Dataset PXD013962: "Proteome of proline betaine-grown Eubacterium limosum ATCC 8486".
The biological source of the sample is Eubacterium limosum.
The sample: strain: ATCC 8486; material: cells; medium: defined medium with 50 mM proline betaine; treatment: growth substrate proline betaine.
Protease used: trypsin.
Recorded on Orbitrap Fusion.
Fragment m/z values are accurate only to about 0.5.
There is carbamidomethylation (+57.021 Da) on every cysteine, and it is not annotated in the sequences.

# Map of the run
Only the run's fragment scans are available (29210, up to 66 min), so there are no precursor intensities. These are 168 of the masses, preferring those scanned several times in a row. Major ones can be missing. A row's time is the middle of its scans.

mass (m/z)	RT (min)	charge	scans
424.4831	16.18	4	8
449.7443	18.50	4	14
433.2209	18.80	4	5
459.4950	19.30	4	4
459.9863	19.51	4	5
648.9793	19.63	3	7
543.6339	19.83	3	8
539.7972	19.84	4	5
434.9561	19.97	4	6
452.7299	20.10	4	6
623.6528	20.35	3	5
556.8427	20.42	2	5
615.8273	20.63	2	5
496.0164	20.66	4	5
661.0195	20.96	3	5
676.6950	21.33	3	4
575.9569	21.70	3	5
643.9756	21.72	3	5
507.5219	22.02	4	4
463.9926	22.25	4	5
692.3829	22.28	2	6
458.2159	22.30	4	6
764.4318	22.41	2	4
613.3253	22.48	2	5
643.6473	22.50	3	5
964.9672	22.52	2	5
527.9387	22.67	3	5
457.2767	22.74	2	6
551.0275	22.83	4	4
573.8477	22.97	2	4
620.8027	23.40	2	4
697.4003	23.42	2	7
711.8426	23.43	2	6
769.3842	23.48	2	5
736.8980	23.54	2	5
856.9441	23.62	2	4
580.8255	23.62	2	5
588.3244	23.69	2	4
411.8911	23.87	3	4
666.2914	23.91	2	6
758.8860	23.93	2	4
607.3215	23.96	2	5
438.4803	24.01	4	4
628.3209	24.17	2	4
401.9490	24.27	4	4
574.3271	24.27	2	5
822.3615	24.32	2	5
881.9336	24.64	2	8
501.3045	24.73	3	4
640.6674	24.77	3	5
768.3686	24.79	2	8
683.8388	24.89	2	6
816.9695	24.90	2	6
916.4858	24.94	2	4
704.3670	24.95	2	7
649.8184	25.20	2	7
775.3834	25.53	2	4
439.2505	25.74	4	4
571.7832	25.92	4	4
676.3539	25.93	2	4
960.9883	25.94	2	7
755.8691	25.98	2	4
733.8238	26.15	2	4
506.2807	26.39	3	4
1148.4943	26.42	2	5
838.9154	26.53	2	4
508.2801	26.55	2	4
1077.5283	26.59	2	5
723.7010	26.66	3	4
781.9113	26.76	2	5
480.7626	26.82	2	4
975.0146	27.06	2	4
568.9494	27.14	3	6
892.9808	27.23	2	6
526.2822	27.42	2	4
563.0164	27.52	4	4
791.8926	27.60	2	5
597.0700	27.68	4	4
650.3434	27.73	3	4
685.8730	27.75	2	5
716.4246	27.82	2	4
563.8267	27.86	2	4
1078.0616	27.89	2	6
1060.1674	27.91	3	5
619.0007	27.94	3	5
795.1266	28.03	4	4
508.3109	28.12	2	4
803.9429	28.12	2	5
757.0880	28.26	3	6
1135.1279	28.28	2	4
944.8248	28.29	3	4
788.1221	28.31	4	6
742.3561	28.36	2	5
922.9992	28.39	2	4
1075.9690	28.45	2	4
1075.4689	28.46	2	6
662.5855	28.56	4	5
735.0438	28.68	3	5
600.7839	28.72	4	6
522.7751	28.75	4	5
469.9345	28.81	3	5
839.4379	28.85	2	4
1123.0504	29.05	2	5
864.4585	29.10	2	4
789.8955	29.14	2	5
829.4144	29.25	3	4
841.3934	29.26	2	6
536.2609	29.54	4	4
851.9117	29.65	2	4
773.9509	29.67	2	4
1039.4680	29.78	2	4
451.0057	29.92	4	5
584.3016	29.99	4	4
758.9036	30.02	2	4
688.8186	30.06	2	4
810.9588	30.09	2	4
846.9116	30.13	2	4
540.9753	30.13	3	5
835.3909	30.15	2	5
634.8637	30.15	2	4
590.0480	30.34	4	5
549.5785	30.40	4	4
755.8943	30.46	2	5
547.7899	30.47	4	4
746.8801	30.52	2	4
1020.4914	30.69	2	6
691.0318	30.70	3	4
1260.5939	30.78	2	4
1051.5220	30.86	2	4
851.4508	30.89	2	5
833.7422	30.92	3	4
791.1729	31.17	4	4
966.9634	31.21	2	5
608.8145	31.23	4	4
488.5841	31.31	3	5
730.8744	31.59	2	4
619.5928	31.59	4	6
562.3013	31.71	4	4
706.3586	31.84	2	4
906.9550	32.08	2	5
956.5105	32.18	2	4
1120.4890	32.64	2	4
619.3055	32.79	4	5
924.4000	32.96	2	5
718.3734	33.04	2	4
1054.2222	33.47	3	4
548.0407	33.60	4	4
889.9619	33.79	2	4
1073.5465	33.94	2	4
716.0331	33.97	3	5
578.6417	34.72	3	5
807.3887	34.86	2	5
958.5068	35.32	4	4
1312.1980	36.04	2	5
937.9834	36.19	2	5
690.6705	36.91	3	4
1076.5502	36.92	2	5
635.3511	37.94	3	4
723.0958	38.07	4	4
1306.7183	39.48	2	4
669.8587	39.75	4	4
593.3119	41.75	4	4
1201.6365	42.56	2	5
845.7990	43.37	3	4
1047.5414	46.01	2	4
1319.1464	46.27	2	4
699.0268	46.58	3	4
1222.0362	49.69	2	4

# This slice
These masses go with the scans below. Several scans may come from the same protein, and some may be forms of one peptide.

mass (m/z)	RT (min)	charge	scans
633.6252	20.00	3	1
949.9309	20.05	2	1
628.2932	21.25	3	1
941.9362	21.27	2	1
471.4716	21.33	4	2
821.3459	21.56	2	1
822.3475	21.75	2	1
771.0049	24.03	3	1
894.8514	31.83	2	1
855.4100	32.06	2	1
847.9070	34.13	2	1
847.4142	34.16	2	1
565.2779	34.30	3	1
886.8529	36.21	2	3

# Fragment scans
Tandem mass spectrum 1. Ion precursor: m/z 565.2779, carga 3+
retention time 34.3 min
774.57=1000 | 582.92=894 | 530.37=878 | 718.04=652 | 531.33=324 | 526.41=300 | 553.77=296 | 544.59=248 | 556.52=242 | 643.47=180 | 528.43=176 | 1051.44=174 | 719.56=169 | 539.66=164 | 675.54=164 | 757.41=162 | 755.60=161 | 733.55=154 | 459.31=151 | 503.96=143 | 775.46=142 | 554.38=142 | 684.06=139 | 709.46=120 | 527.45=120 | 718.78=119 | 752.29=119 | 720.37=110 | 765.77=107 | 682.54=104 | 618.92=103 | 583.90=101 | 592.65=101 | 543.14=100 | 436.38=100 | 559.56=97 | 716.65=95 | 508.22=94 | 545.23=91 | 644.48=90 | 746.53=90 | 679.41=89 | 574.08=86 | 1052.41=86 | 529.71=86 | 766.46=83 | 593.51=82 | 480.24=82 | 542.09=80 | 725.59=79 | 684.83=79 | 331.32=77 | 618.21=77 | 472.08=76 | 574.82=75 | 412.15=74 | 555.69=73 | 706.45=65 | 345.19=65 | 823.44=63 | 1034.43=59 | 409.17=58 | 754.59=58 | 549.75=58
Likeliest peptide: MNVYDEANNLAQALK (near certain, 99%)
Protein: UPF0342 protein B2M23_07760 (B2M23_07760, A0AAC9QTI2)
Peak annotations: 331.32 [y3], 345.19 [b3], 412.15 [b7^2], 436.38 [y8^2], 459.31 [y4], 472.08 [y9^2], 480.24 [a4], 508.22 [b4], 526.41 [b9^2], 530.37 [y5], 531.33 [y5 M+1], 559.56 [p-H2O^3], 582.92 [b10^2], 618.21 [b11^2], 643.47 [y6], 644.48 [y6 M+1], 675.54 [y12^2], 682.54 [b12^2], 718.04 [b13^2], 752.29 [b6], 757.41 [y7], 774.57 [b14^2], 823.44 [b7], 1034.43 [b9-NH3], 1051.44 [b9], 1052.41 [b9 M+1]

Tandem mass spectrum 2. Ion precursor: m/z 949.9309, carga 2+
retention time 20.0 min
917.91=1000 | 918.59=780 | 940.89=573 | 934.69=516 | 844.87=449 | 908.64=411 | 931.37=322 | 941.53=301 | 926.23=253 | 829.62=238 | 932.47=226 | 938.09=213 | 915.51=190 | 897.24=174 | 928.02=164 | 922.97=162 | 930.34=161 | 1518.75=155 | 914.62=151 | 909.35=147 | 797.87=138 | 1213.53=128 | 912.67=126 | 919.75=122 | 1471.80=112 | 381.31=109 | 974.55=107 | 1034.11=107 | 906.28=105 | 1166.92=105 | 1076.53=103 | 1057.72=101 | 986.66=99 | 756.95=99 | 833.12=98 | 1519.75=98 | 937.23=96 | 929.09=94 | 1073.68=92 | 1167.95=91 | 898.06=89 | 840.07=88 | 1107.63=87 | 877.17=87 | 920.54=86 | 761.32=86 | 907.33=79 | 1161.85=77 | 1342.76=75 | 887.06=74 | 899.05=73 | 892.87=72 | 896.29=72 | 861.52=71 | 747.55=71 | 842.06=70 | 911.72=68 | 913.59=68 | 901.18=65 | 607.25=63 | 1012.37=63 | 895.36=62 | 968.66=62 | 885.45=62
Likeliest peptide: LKADEEHYAM[+15.9949]AQDYAK (near certain, 99%)
Protein: UPF0342 protein B2M23_07760 (B2M23_07760, A0AAC9QTI2)
Peak annotations: 381.31 [y3], 829.62 [y14^2], 877.17 [b15^2], 895.36 [y8-H2O], 940.89 [p-H2O^2], 968.66 [b8-H2O], 986.66 [b8], 1057.72 [b9], 1076.53 [y9], 1213.53 [y10], 1342.76 [y11], 1471.80 [y12], 1518.75 [b13], 1519.75 [b13 M+1]

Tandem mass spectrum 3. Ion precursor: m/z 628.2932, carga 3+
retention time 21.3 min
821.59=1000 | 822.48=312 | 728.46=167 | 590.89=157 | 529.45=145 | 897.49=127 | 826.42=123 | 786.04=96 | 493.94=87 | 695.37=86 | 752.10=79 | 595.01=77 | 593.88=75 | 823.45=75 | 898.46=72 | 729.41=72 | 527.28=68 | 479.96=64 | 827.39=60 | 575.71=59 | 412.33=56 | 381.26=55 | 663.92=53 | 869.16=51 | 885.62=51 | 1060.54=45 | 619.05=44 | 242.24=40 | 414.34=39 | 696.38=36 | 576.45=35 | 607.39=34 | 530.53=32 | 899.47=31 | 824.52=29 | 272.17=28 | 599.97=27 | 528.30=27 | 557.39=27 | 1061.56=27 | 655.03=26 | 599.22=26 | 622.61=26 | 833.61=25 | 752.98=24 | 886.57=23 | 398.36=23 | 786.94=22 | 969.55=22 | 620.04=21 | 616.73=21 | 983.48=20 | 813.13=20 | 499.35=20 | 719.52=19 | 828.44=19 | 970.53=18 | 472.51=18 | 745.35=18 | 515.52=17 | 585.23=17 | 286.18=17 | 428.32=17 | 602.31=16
Compared with scan 2, this peptide measures about 15.99 Da lighter. Shared peaks include that scan's y3. Shifted by that mass, divided by the ion's charge: that scan's y9 to 1060.54, y14^2 to 821.59.
Likeliest peptide: LKADEEHYAMAQDYAK (near certain, 99%)
Protein: UPF0342 protein B2M23_07760 (B2M23_07760, A0AAC9QTI2)
Peak annotations: 242.24 [b2], 381.26 [y3], 428.32 [b4], 493.94 [b8^2], 529.45 [b9^2], 557.39 [b5], 595.01 [b10^2], 663.92 [y11^2], 695.37 [y6], 696.38 [y6 M+1], 728.46 [y12^2], 786.04 [y13^2], 821.59 [y14^2], 826.42 [y7], 827.39 [y7 M+1], 885.62 [y15^2], 897.49 [y8], 898.46 [y8 M+1], 1060.54 [y9], 1061.56 [y9 M+1]

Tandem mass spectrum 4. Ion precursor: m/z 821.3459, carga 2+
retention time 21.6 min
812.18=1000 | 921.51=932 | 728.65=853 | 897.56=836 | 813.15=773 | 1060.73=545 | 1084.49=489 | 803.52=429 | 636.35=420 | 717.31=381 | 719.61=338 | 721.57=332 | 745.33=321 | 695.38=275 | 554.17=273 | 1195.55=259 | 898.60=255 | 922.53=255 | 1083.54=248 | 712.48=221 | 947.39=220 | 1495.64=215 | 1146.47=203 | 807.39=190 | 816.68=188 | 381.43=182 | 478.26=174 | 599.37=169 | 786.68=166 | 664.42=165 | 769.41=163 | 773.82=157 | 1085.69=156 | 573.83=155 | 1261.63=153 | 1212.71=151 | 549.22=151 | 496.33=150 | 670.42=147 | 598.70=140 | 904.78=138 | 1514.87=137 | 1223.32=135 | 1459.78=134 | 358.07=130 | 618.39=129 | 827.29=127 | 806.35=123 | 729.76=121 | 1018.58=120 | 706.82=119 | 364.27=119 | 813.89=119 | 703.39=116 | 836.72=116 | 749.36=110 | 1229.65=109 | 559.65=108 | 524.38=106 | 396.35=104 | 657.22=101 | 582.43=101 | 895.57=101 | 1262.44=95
Compared with scan 3, this peptide measures about 241.18 Da lighter. Shared peaks include scan 3's y6, y8, y9 and y12^2.
Likeliest peptide: ADEEHYAMAQDYAK (near certain, 99%)
Protein: UPF0342 protein B2M23_07760 (B2M23_07760, A0AAC9QTI2)
Peak annotations: 364.27 [y3-NH3], 478.26 [y4-H2O], 496.33 [y4], 554.17 [a5], 599.37 [y10^2], 695.38 [y6], 717.31 [a6], 728.65 [y12^2], 745.33 [b6], 812.18 [p-H2O^2], 897.56 [y8], 898.60 [y8 M+1], 947.39 [b8], 1018.58 [b9], 1060.73 [y9], 1146.47 [b10], 1261.63 [b11], 1262.44 [b11 M+1], 1495.64 [b13]

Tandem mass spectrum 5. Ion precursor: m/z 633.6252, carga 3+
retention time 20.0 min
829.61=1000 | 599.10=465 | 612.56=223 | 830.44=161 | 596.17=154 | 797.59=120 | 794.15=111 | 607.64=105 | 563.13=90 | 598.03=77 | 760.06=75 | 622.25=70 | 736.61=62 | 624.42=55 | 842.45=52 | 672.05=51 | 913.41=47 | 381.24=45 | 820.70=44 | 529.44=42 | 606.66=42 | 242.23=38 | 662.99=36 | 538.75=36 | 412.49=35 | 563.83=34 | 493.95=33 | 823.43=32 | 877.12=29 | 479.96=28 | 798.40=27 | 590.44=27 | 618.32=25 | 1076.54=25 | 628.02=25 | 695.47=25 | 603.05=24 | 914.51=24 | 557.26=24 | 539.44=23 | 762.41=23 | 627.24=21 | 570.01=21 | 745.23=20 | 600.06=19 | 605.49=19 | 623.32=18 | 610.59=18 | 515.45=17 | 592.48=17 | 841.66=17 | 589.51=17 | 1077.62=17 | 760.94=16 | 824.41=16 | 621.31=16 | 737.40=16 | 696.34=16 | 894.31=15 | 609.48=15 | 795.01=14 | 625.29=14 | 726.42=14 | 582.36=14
The same neutral mass as scan 2, at another charge and at about the same time. Shared peaks include that scan's b15^2, y3, y9 and y14^2.
Likeliest peptide: LKADEEHYAM[+15.9949]AQDYAK (near certain, 99%)
Protein: UPF0342 protein B2M23_07760 (B2M23_07760, A0AAC9QTI2)
Peak annotations: 242.23 [b2], 381.24 [y3], 493.95 [b8^2], 538.75 [y9^2], 557.26 [b5], 596.17 [y15^3], 603.05 [b10^2], 607.64 [y10^2], 624.42 [y5], 625.29 [y5 M+1], 672.05 [y11^2], 695.47 [y6], 760.06 [b13^2], 794.15 [y13^2], 823.43 [b7], 824.41 [b7 M+1], 829.61 [y14^2], 842.45 [y7], 877.12 [b15^2], 913.41 [y8], 914.51 [y8 M+1], 1076.54 [y9], 1077.62 [y9 M+1]

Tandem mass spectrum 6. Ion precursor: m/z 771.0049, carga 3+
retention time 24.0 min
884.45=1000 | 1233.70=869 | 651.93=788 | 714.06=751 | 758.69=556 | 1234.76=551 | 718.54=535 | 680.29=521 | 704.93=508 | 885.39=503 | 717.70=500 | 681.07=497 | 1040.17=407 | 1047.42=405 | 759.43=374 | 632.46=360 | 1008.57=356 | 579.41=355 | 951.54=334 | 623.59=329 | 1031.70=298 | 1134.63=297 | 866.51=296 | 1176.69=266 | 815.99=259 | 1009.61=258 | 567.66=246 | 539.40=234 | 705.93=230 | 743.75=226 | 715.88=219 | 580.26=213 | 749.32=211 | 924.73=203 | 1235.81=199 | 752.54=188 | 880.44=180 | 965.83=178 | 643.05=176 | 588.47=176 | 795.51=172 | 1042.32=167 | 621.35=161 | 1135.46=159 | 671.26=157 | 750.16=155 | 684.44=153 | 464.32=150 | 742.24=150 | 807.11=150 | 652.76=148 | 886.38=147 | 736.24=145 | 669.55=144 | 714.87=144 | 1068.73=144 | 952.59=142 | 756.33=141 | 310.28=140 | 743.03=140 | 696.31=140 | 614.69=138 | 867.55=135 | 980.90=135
Likeliest peptide: not identified

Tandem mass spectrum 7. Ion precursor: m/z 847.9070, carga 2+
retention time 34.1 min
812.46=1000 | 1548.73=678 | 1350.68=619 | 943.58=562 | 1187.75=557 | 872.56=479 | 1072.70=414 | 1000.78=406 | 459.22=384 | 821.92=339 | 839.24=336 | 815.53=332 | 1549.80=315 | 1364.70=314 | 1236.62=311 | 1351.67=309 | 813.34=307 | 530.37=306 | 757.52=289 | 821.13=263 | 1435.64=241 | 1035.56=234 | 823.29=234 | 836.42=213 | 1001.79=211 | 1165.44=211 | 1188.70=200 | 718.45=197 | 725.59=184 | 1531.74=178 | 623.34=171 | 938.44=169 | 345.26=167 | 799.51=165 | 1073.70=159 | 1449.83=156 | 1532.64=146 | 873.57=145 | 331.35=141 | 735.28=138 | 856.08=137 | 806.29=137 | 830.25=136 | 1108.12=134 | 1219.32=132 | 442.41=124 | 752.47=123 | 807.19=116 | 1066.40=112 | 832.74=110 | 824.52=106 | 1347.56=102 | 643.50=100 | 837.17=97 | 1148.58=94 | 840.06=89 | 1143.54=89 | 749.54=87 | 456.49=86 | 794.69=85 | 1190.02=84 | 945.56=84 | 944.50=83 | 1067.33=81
Against scan 1, this peptide measures about 0.99 Da heavier. Recurring here: that scan's b3, b6, b7, y3, y4, y5, y6 and y7.
Likeliest peptide: MNVYDEAN[+0.9840]NLAQALK (near certain, 98%)
Protein: UPF0342 protein B2M23_07760 (B2M23_07760, A0AAC9QTI2)
Peak annotations: 331.35 [y3], 345.26 [b3], 442.41 [y4-NH3], 459.22 [y4], 530.37 [y5], 623.34 [b5], 643.50 [y6], 725.59 [y13^2], 735.28 [b6-NH3], 752.47 [b6], 757.52 [y7], 806.29 [b7-NH3], 823.29 [b7], 839.24 [p-H2O^2], 872.56 [y8], 873.57 [y8 M+1], 938.44 [b8], 943.58 [y9], 944.50 [y9 M+1], 1072.70 [y10], 1073.70 [y10 M+1], 1148.58 [b10-NH3], 1165.44 [b10], 1187.75 [y11], 1188.70 [y11 M+1], 1236.62 [b11], 1347.56 [b12-NH3], 1350.68 [y12], 1351.67 [y12 M+1], 1364.70 [b12], 1435.64 [b13], 1449.83 [y13], 1531.74 [b14-NH3], 1532.64 [b14-NH3 M+1], 1548.73 [b14], 1549.80 [b14 M+1]

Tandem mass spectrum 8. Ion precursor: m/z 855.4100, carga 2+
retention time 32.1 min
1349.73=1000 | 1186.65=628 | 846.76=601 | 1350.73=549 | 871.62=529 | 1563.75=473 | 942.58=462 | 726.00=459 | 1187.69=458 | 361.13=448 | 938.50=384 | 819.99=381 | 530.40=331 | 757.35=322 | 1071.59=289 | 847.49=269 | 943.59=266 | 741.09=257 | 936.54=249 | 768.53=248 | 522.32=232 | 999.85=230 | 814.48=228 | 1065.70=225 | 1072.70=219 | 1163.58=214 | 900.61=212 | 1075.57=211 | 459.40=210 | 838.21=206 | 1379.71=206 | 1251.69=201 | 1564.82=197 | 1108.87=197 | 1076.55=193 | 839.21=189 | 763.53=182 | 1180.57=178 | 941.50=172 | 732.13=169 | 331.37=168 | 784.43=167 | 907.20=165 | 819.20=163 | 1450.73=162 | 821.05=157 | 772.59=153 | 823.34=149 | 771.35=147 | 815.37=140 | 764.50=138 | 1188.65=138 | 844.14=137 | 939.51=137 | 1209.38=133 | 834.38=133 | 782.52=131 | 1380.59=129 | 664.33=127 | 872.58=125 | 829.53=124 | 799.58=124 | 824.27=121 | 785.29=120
Against scan 1, the neutral mass is about 15.99 Da heavier. Shared peaks include scan 1's y3, y4, y5 and y7. Shifted by that mass: scan 1's b3 to 361.13.
Likeliest peptide: M[+15.9949]NVYDEANNLAQALK (near certain, 99%)
Protein: UPF0342 protein B2M23_07760 (B2M23_07760, A0AAC9QTI2)
Peak annotations: 331.37 [y3], 361.13 [b3], 459.40 [y4], 530.40 [y5], 757.35 [y7], 846.76 [p-H2O^2], 871.62 [y8], 872.58 [y8 M+1], 942.58 [y9], 943.59 [y9 M+1], 1071.59 [y10], 1072.70 [y10 M+1], 1163.58 [b10-NH3], 1180.57 [b10], 1186.65 [y11], 1187.69 [y11 M+1], 1251.69 [b11], 1349.73 [y12], 1350.73 [y12 M+1], 1379.71 [b12], 1380.59 [b12 M+1], 1450.73 [b13], 1563.75 [b14], 1564.82 [b14 M+1]

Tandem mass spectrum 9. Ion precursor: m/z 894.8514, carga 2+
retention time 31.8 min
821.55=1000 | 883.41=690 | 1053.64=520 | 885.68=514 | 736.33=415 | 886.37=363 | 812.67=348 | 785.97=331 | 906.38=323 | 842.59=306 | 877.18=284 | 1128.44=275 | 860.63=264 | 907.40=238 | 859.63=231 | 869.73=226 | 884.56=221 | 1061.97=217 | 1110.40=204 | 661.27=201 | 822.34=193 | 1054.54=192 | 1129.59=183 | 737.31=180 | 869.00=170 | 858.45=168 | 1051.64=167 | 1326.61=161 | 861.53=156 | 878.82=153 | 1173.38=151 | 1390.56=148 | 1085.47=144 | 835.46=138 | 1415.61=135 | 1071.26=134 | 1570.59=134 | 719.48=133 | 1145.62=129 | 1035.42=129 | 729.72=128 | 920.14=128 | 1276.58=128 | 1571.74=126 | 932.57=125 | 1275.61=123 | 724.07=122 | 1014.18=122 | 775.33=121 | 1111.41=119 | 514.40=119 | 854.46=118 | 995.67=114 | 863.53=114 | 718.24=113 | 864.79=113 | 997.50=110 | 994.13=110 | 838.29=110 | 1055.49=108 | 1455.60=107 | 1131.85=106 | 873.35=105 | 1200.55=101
Likeliest peptide: AVDLDM[+15.9949]GGMFGSEEDAE (near certain, 99%)
Protein: UPF0342 protein B2M23_07760 (B2M23_07760, A0AAC9QTI2)
Peak annotations: 514.40 [b5], 661.27 [b6], 718.24 [b7 or y7-H2O], 736.33 [y7], 737.31 [y7 M+1], 775.33 [b8], 883.41 [y8], 884.56 [y8 M+1], 885.68 [p-H2O^2], 906.38 [b9], 907.40 [b9 M+1], 1035.42 [b10-H2O], 1053.64 [b10], 1054.54 [b10 M+1], 1110.40 [b11 or y11-H2O], 1128.44 [y11], 1129.59 [y11 M+1], 1275.61 [y12], 1326.61 [b13], 1390.56 [y13], 1455.60 [b14], 1570.59 [b15], 1571.74 [b15 M+1]

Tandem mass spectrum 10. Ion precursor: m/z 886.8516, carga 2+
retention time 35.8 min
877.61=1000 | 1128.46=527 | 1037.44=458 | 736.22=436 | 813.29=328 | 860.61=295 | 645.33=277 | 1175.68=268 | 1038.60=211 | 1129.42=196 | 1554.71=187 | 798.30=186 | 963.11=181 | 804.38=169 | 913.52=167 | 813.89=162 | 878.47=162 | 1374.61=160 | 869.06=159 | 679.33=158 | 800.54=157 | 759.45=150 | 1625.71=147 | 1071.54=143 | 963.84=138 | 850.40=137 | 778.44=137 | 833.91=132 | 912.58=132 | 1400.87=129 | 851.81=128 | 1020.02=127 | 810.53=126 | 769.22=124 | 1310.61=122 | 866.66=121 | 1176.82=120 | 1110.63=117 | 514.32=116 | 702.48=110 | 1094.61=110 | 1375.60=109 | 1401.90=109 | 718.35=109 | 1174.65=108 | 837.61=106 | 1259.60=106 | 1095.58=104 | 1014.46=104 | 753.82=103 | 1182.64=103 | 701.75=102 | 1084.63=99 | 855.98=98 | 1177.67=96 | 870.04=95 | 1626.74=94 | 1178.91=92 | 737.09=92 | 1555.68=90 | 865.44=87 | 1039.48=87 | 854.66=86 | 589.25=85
Compared with scan 9, the neutral mass is about 16.00 Da lighter. Recurring here: that scan's b5, y7 and y11. Shifted by that mass: that scan's b6 to 645.33, b8 to 759.45, b10 to 1037.44, b13 to 1310.61, b15 to 1554.71.
Likeliest peptide: AVDLDMGGMFGSEEDAE (near certain, 99%)
Protein: UPF0342 protein B2M23_07760 (B2M23_07760, A0AAC9QTI2)
Peak annotations: 514.32 [b5], 645.33 [b6], 679.33 [y6], 702.48 [b7], 718.35 [y7-H2O], 736.22 [y7], 737.09 [y7 M+1], 759.45 [b8], 877.61 [p-H2O^2], 1014.46 [y9], 1037.44 [b10], 1038.60 [b10 M+1], 1071.54 [y10], 1094.61 [b11], 1128.46 [y11], 1129.42 [y11 M+1], 1259.60 [y12], 1310.61 [b13], 1374.61 [y13], 1375.60 [y13 M+1], 1554.71 [b15], 1555.68 [b15 M+1], 1625.71 [b16], 1626.74 [b16 M+1]

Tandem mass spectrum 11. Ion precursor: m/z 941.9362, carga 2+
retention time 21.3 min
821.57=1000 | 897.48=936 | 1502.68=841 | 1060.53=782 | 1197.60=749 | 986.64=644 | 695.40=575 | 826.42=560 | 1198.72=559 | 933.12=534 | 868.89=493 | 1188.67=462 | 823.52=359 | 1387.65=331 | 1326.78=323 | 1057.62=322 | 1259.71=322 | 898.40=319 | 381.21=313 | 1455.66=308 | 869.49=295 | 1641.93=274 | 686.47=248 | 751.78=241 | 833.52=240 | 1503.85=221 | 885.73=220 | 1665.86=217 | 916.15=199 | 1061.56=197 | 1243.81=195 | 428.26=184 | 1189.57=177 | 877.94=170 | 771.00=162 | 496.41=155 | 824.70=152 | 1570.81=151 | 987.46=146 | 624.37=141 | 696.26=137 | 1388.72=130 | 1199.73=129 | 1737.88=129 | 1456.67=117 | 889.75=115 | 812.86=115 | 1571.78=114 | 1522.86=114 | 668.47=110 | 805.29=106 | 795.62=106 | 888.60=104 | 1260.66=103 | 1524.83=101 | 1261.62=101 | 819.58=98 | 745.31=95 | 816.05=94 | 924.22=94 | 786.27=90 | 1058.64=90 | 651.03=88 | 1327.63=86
The same neutral mass as scan 3, at another charge and at about the same time. Shared peaks include that scan's y3, y6, y7, y8, y9, y13^2, y14^2 and y15^2.
Likeliest peptide: LKADEEHYAMAQDYAK (near certain, 99%)
Protein: UPF0342 protein B2M23_07760 (B2M23_07760, A0AAC9QTI2)
Peak annotations: 381.21 [y3], 428.26 [b4], 496.41 [y4], 624.37 [y5], 668.47 [b6-H2O], 686.47 [b6], 695.40 [y6], 696.26 [y6 M+1], 786.27 [y13^2], 795.62 [a7], 805.29 [b7-H2O], 821.57 [y14^2], 823.52 [b7], 824.70 [b7 M+1], 826.42 [y7], 833.52 [b14^2], 868.89 [b15^2], 885.73 [y15^2], 897.48 [y8], 898.40 [y8 M+1], 933.12 [p-H2O^2], 986.64 [b8], 987.46 [b8 M+1], 1057.62 [b9], 1058.64 [b9 M+1], 1060.53 [y9], 1061.56 [y9 M+1], 1188.67 [b10], 1189.57 [b10 M+1], 1197.60 [y10], 1198.72 [y10 M+1], 1259.71 [b11], 1260.66 [b11 M+1], 1326.78 [y11], 1327.63 [y11 M+1], 1387.65 [b12], 1388.72 [b12 M+1], 1455.66 [y12], 1456.67 [y12 M+1], 1502.68 [b13], 1503.85 [b13 M+1], 1570.81 [y13], 1571.78 [y13 M+1], 1641.93 [y14], 1665.86 [b14]

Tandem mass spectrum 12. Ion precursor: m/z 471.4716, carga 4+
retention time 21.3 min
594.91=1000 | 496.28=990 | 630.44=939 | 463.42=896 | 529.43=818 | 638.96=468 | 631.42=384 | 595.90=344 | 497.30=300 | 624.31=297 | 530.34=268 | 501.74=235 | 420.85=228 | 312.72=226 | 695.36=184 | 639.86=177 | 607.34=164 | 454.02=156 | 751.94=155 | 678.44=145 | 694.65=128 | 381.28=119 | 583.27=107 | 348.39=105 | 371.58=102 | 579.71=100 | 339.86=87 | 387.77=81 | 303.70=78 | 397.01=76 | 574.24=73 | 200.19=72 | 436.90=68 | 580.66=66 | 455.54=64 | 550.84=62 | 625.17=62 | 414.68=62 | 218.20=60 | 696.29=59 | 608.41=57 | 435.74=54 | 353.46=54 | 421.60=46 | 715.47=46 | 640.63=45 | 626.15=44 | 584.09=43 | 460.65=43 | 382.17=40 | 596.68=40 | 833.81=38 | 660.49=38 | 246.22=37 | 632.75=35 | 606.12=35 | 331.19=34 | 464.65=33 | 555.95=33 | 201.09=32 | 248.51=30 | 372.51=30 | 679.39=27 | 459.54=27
The same neutral mass as scan 3, at another charge and at about the same time. Shared peaks include that scan's b9^2, b10^2, y3 and y6.
Likeliest peptide: LKADEEHYAMAQDYAK (near certain, 99%)
Protein: UPF0342 protein B2M23_07760 (B2M23_07760, A0AAC9QTI2)
Peak annotations: 200.19 [y2-H2O], 218.20 [y2], 312.72 [y5^2], 348.39 [y6^2], 381.28 [y3], 382.17 [y3 M+1], 420.85 [b11^3], 463.42 [b12^3], 496.28 [y4], 497.30 [y4 M+1], 501.74 [b13^3], 529.43 [b9^2], 579.71 [b15^3], 594.91 [b10^2], 607.34 [y5-NH3], 608.41 [y5-NH3 M+1], 624.31 [y5], 625.17 [y5 M+1], 630.44 [b11^2], 694.65 [b12^2], 695.36 [y6], 696.29 [y6 M+1], 751.94 [b13^2]

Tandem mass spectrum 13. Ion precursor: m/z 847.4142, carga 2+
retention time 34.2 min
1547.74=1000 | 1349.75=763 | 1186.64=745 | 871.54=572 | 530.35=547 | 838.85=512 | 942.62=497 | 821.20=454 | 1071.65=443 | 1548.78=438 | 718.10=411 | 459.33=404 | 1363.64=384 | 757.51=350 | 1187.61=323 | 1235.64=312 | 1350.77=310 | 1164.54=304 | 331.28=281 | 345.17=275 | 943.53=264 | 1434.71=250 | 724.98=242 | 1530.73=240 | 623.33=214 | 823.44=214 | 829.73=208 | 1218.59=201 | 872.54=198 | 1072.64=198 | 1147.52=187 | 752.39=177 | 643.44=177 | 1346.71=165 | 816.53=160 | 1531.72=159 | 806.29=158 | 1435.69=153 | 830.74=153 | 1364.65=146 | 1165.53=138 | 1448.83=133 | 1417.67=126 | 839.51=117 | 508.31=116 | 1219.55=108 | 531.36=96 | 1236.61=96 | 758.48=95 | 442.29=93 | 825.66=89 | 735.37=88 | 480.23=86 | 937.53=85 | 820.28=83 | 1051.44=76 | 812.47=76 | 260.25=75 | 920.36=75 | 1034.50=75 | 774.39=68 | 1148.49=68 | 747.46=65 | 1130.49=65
The same neutral mass as scan 1, at another charge and at about the same time. Shared peaks include that scan's b6, b7, b9, y3, y4, y5, y6 and y7.
Likeliest peptide: MNVYDEANNLAQALK (near certain, 99%)
Protein: UPF0342 protein B2M23_07760 (B2M23_07760, A0AAC9QTI2)
Peak annotations: 260.25 [y2], 331.28 [y3], 345.17 [b3], 442.29 [y4-NH3], 459.33 [y4], 480.23 [a4], 508.31 [b4], 530.35 [y5], 531.36 [y5 M+1], 623.33 [b5], 643.44 [y6], 724.98 [y13^2], 735.37 [b6-NH3], 752.39 [b6], 757.51 [y7], 758.48 [y7 M+1], 806.29 [b7-NH3], 823.44 [b7], 838.85 [p-H2O^2], 871.54 [y8], 872.54 [y8 M+1], 920.36 [b8-NH3], 937.53 [b8], 942.62 [y9], 943.53 [y9 M+1], 1034.50 [b9-NH3], 1051.44 [b9], 1071.65 [y10], 1072.64 [y10 M+1], 1147.52 [b10-NH3], 1148.49 [b10-NH3 M+1], 1164.54 [b10], 1165.53 [b10 M+1], 1186.64 [y11], 1187.61 [y11 M+1], 1218.59 [b11-NH3], 1219.55 [b11-NH3 M+1], 1235.64 [b11], 1236.61 [b11 M+1], 1346.71 [b12-NH3], 1349.75 [y12], 1350.77 [y12 M+1], 1363.64 [b12], 1364.65 [b12 M+1], 1417.67 [b13-NH3], 1434.71 [b13], 1435.69 [b13 M+1], 1448.83 [y13], 1530.73 [b14-NH3], 1531.72 [b14-NH3 M+1], 1547.74 [b14], 1548.78 [b14 M+1]

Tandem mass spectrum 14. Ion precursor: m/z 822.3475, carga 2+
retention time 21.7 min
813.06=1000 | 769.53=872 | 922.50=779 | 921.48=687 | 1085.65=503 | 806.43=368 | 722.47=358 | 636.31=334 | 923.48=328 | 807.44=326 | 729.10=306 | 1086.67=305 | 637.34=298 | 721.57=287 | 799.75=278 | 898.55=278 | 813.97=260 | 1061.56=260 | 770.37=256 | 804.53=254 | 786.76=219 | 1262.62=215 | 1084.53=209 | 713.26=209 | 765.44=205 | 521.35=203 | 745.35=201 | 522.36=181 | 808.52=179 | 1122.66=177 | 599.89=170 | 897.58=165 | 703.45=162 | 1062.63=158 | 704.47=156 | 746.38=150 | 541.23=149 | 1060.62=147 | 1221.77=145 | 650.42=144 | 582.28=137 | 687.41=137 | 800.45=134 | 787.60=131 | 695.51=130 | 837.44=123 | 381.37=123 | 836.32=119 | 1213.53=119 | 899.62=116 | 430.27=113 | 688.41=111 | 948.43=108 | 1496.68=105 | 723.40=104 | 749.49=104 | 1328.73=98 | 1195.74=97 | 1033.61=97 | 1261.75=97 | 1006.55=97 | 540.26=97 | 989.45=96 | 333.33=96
Likeliest peptide: EYHEPYGMESAMAK selected as M+1 (long shot, 30%) or ADEEHYAMAQDYAK selected as M+2 (long shot, 15%) or none of these (toss-up, 55%)
The fragments do not clearly separate these candidates.
Protein: Acyl-CoA dehydrogenase (B2M23_14790, A0AAC9QVY0), if the peptide is right
Peak annotations for the first candidate: 430.27 [b3], 541.23 [b4-H2O], 636.31 [y6], 813.06 [p-H2O^2], 989.45 [b8-H2O], 1084.53 [y10], 1213.53 [y11], 1496.68 [b13 or y13-NH3]

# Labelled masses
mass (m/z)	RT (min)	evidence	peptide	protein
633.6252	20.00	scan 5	LKADEEHYAM[+15.9949]AQDYAK	UPF0342 protein B2M23_07760 (A0AAC9QTI2)
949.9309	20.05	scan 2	LKADEEHYAM[+15.9949]AQDYAK	UPF0342 protein B2M23_07760 (A0AAC9QTI2)
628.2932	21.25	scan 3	LKADEEHYAMAQDYAK	UPF0342 protein B2M23_07760 (A0AAC9QTI2)
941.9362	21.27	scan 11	LKADEEHYAMAQDYAK	UPF0342 protein B2M23_07760 (A0AAC9QTI2)
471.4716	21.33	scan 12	LKADEEHYAMAQDYAK	UPF0342 protein B2M23_07760 (A0AAC9QTI2)
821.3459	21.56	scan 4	ADEEHYAMAQDYAK	UPF0342 protein B2M23_07760 (A0AAC9QTI2)
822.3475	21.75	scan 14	EYHEPYGMESAMAK selected as M+1 (only a guess)	Acyl-CoA dehydrogenase (A0AAC9QVY0), if the peptide is right
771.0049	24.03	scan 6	unassigned	-
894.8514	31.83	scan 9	AVDLDM[+15.9949]GGMFGSEEDAE	UPF0342 protein B2M23_07760 (A0AAC9QTI2)
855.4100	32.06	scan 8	M[+15.9949]NVYDEANNLAQALK	UPF0342 protein B2M23_07760 (A0AAC9QTI2)
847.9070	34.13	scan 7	MNVYDEAN[+0.9840]NLAQALK	UPF0342 protein B2M23_07760 (A0AAC9QTI2)
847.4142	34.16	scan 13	MNVYDEANNLAQALK	UPF0342 protein B2M23_07760 (A0AAC9QTI2)
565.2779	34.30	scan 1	MNVYDEANNLAQALK	UPF0342 protein B2M23_07760 (A0AAC9QTI2)
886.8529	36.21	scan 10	AVDLDMGGMFGSEEDAE	UPF0342 protein B2M23_07760 (A0AAC9QTI2)

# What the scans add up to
- Scans 1, 2, 3, 4, 5, 7, 8, 9, 10, 11, 12 and 13: 4 peptides of UPF0342 protein B2M23_07760 (B2M23_07760, A0AAC9QTI2). These scans cover residues 1-15, 30-45 and 105-121 of its 121 residues.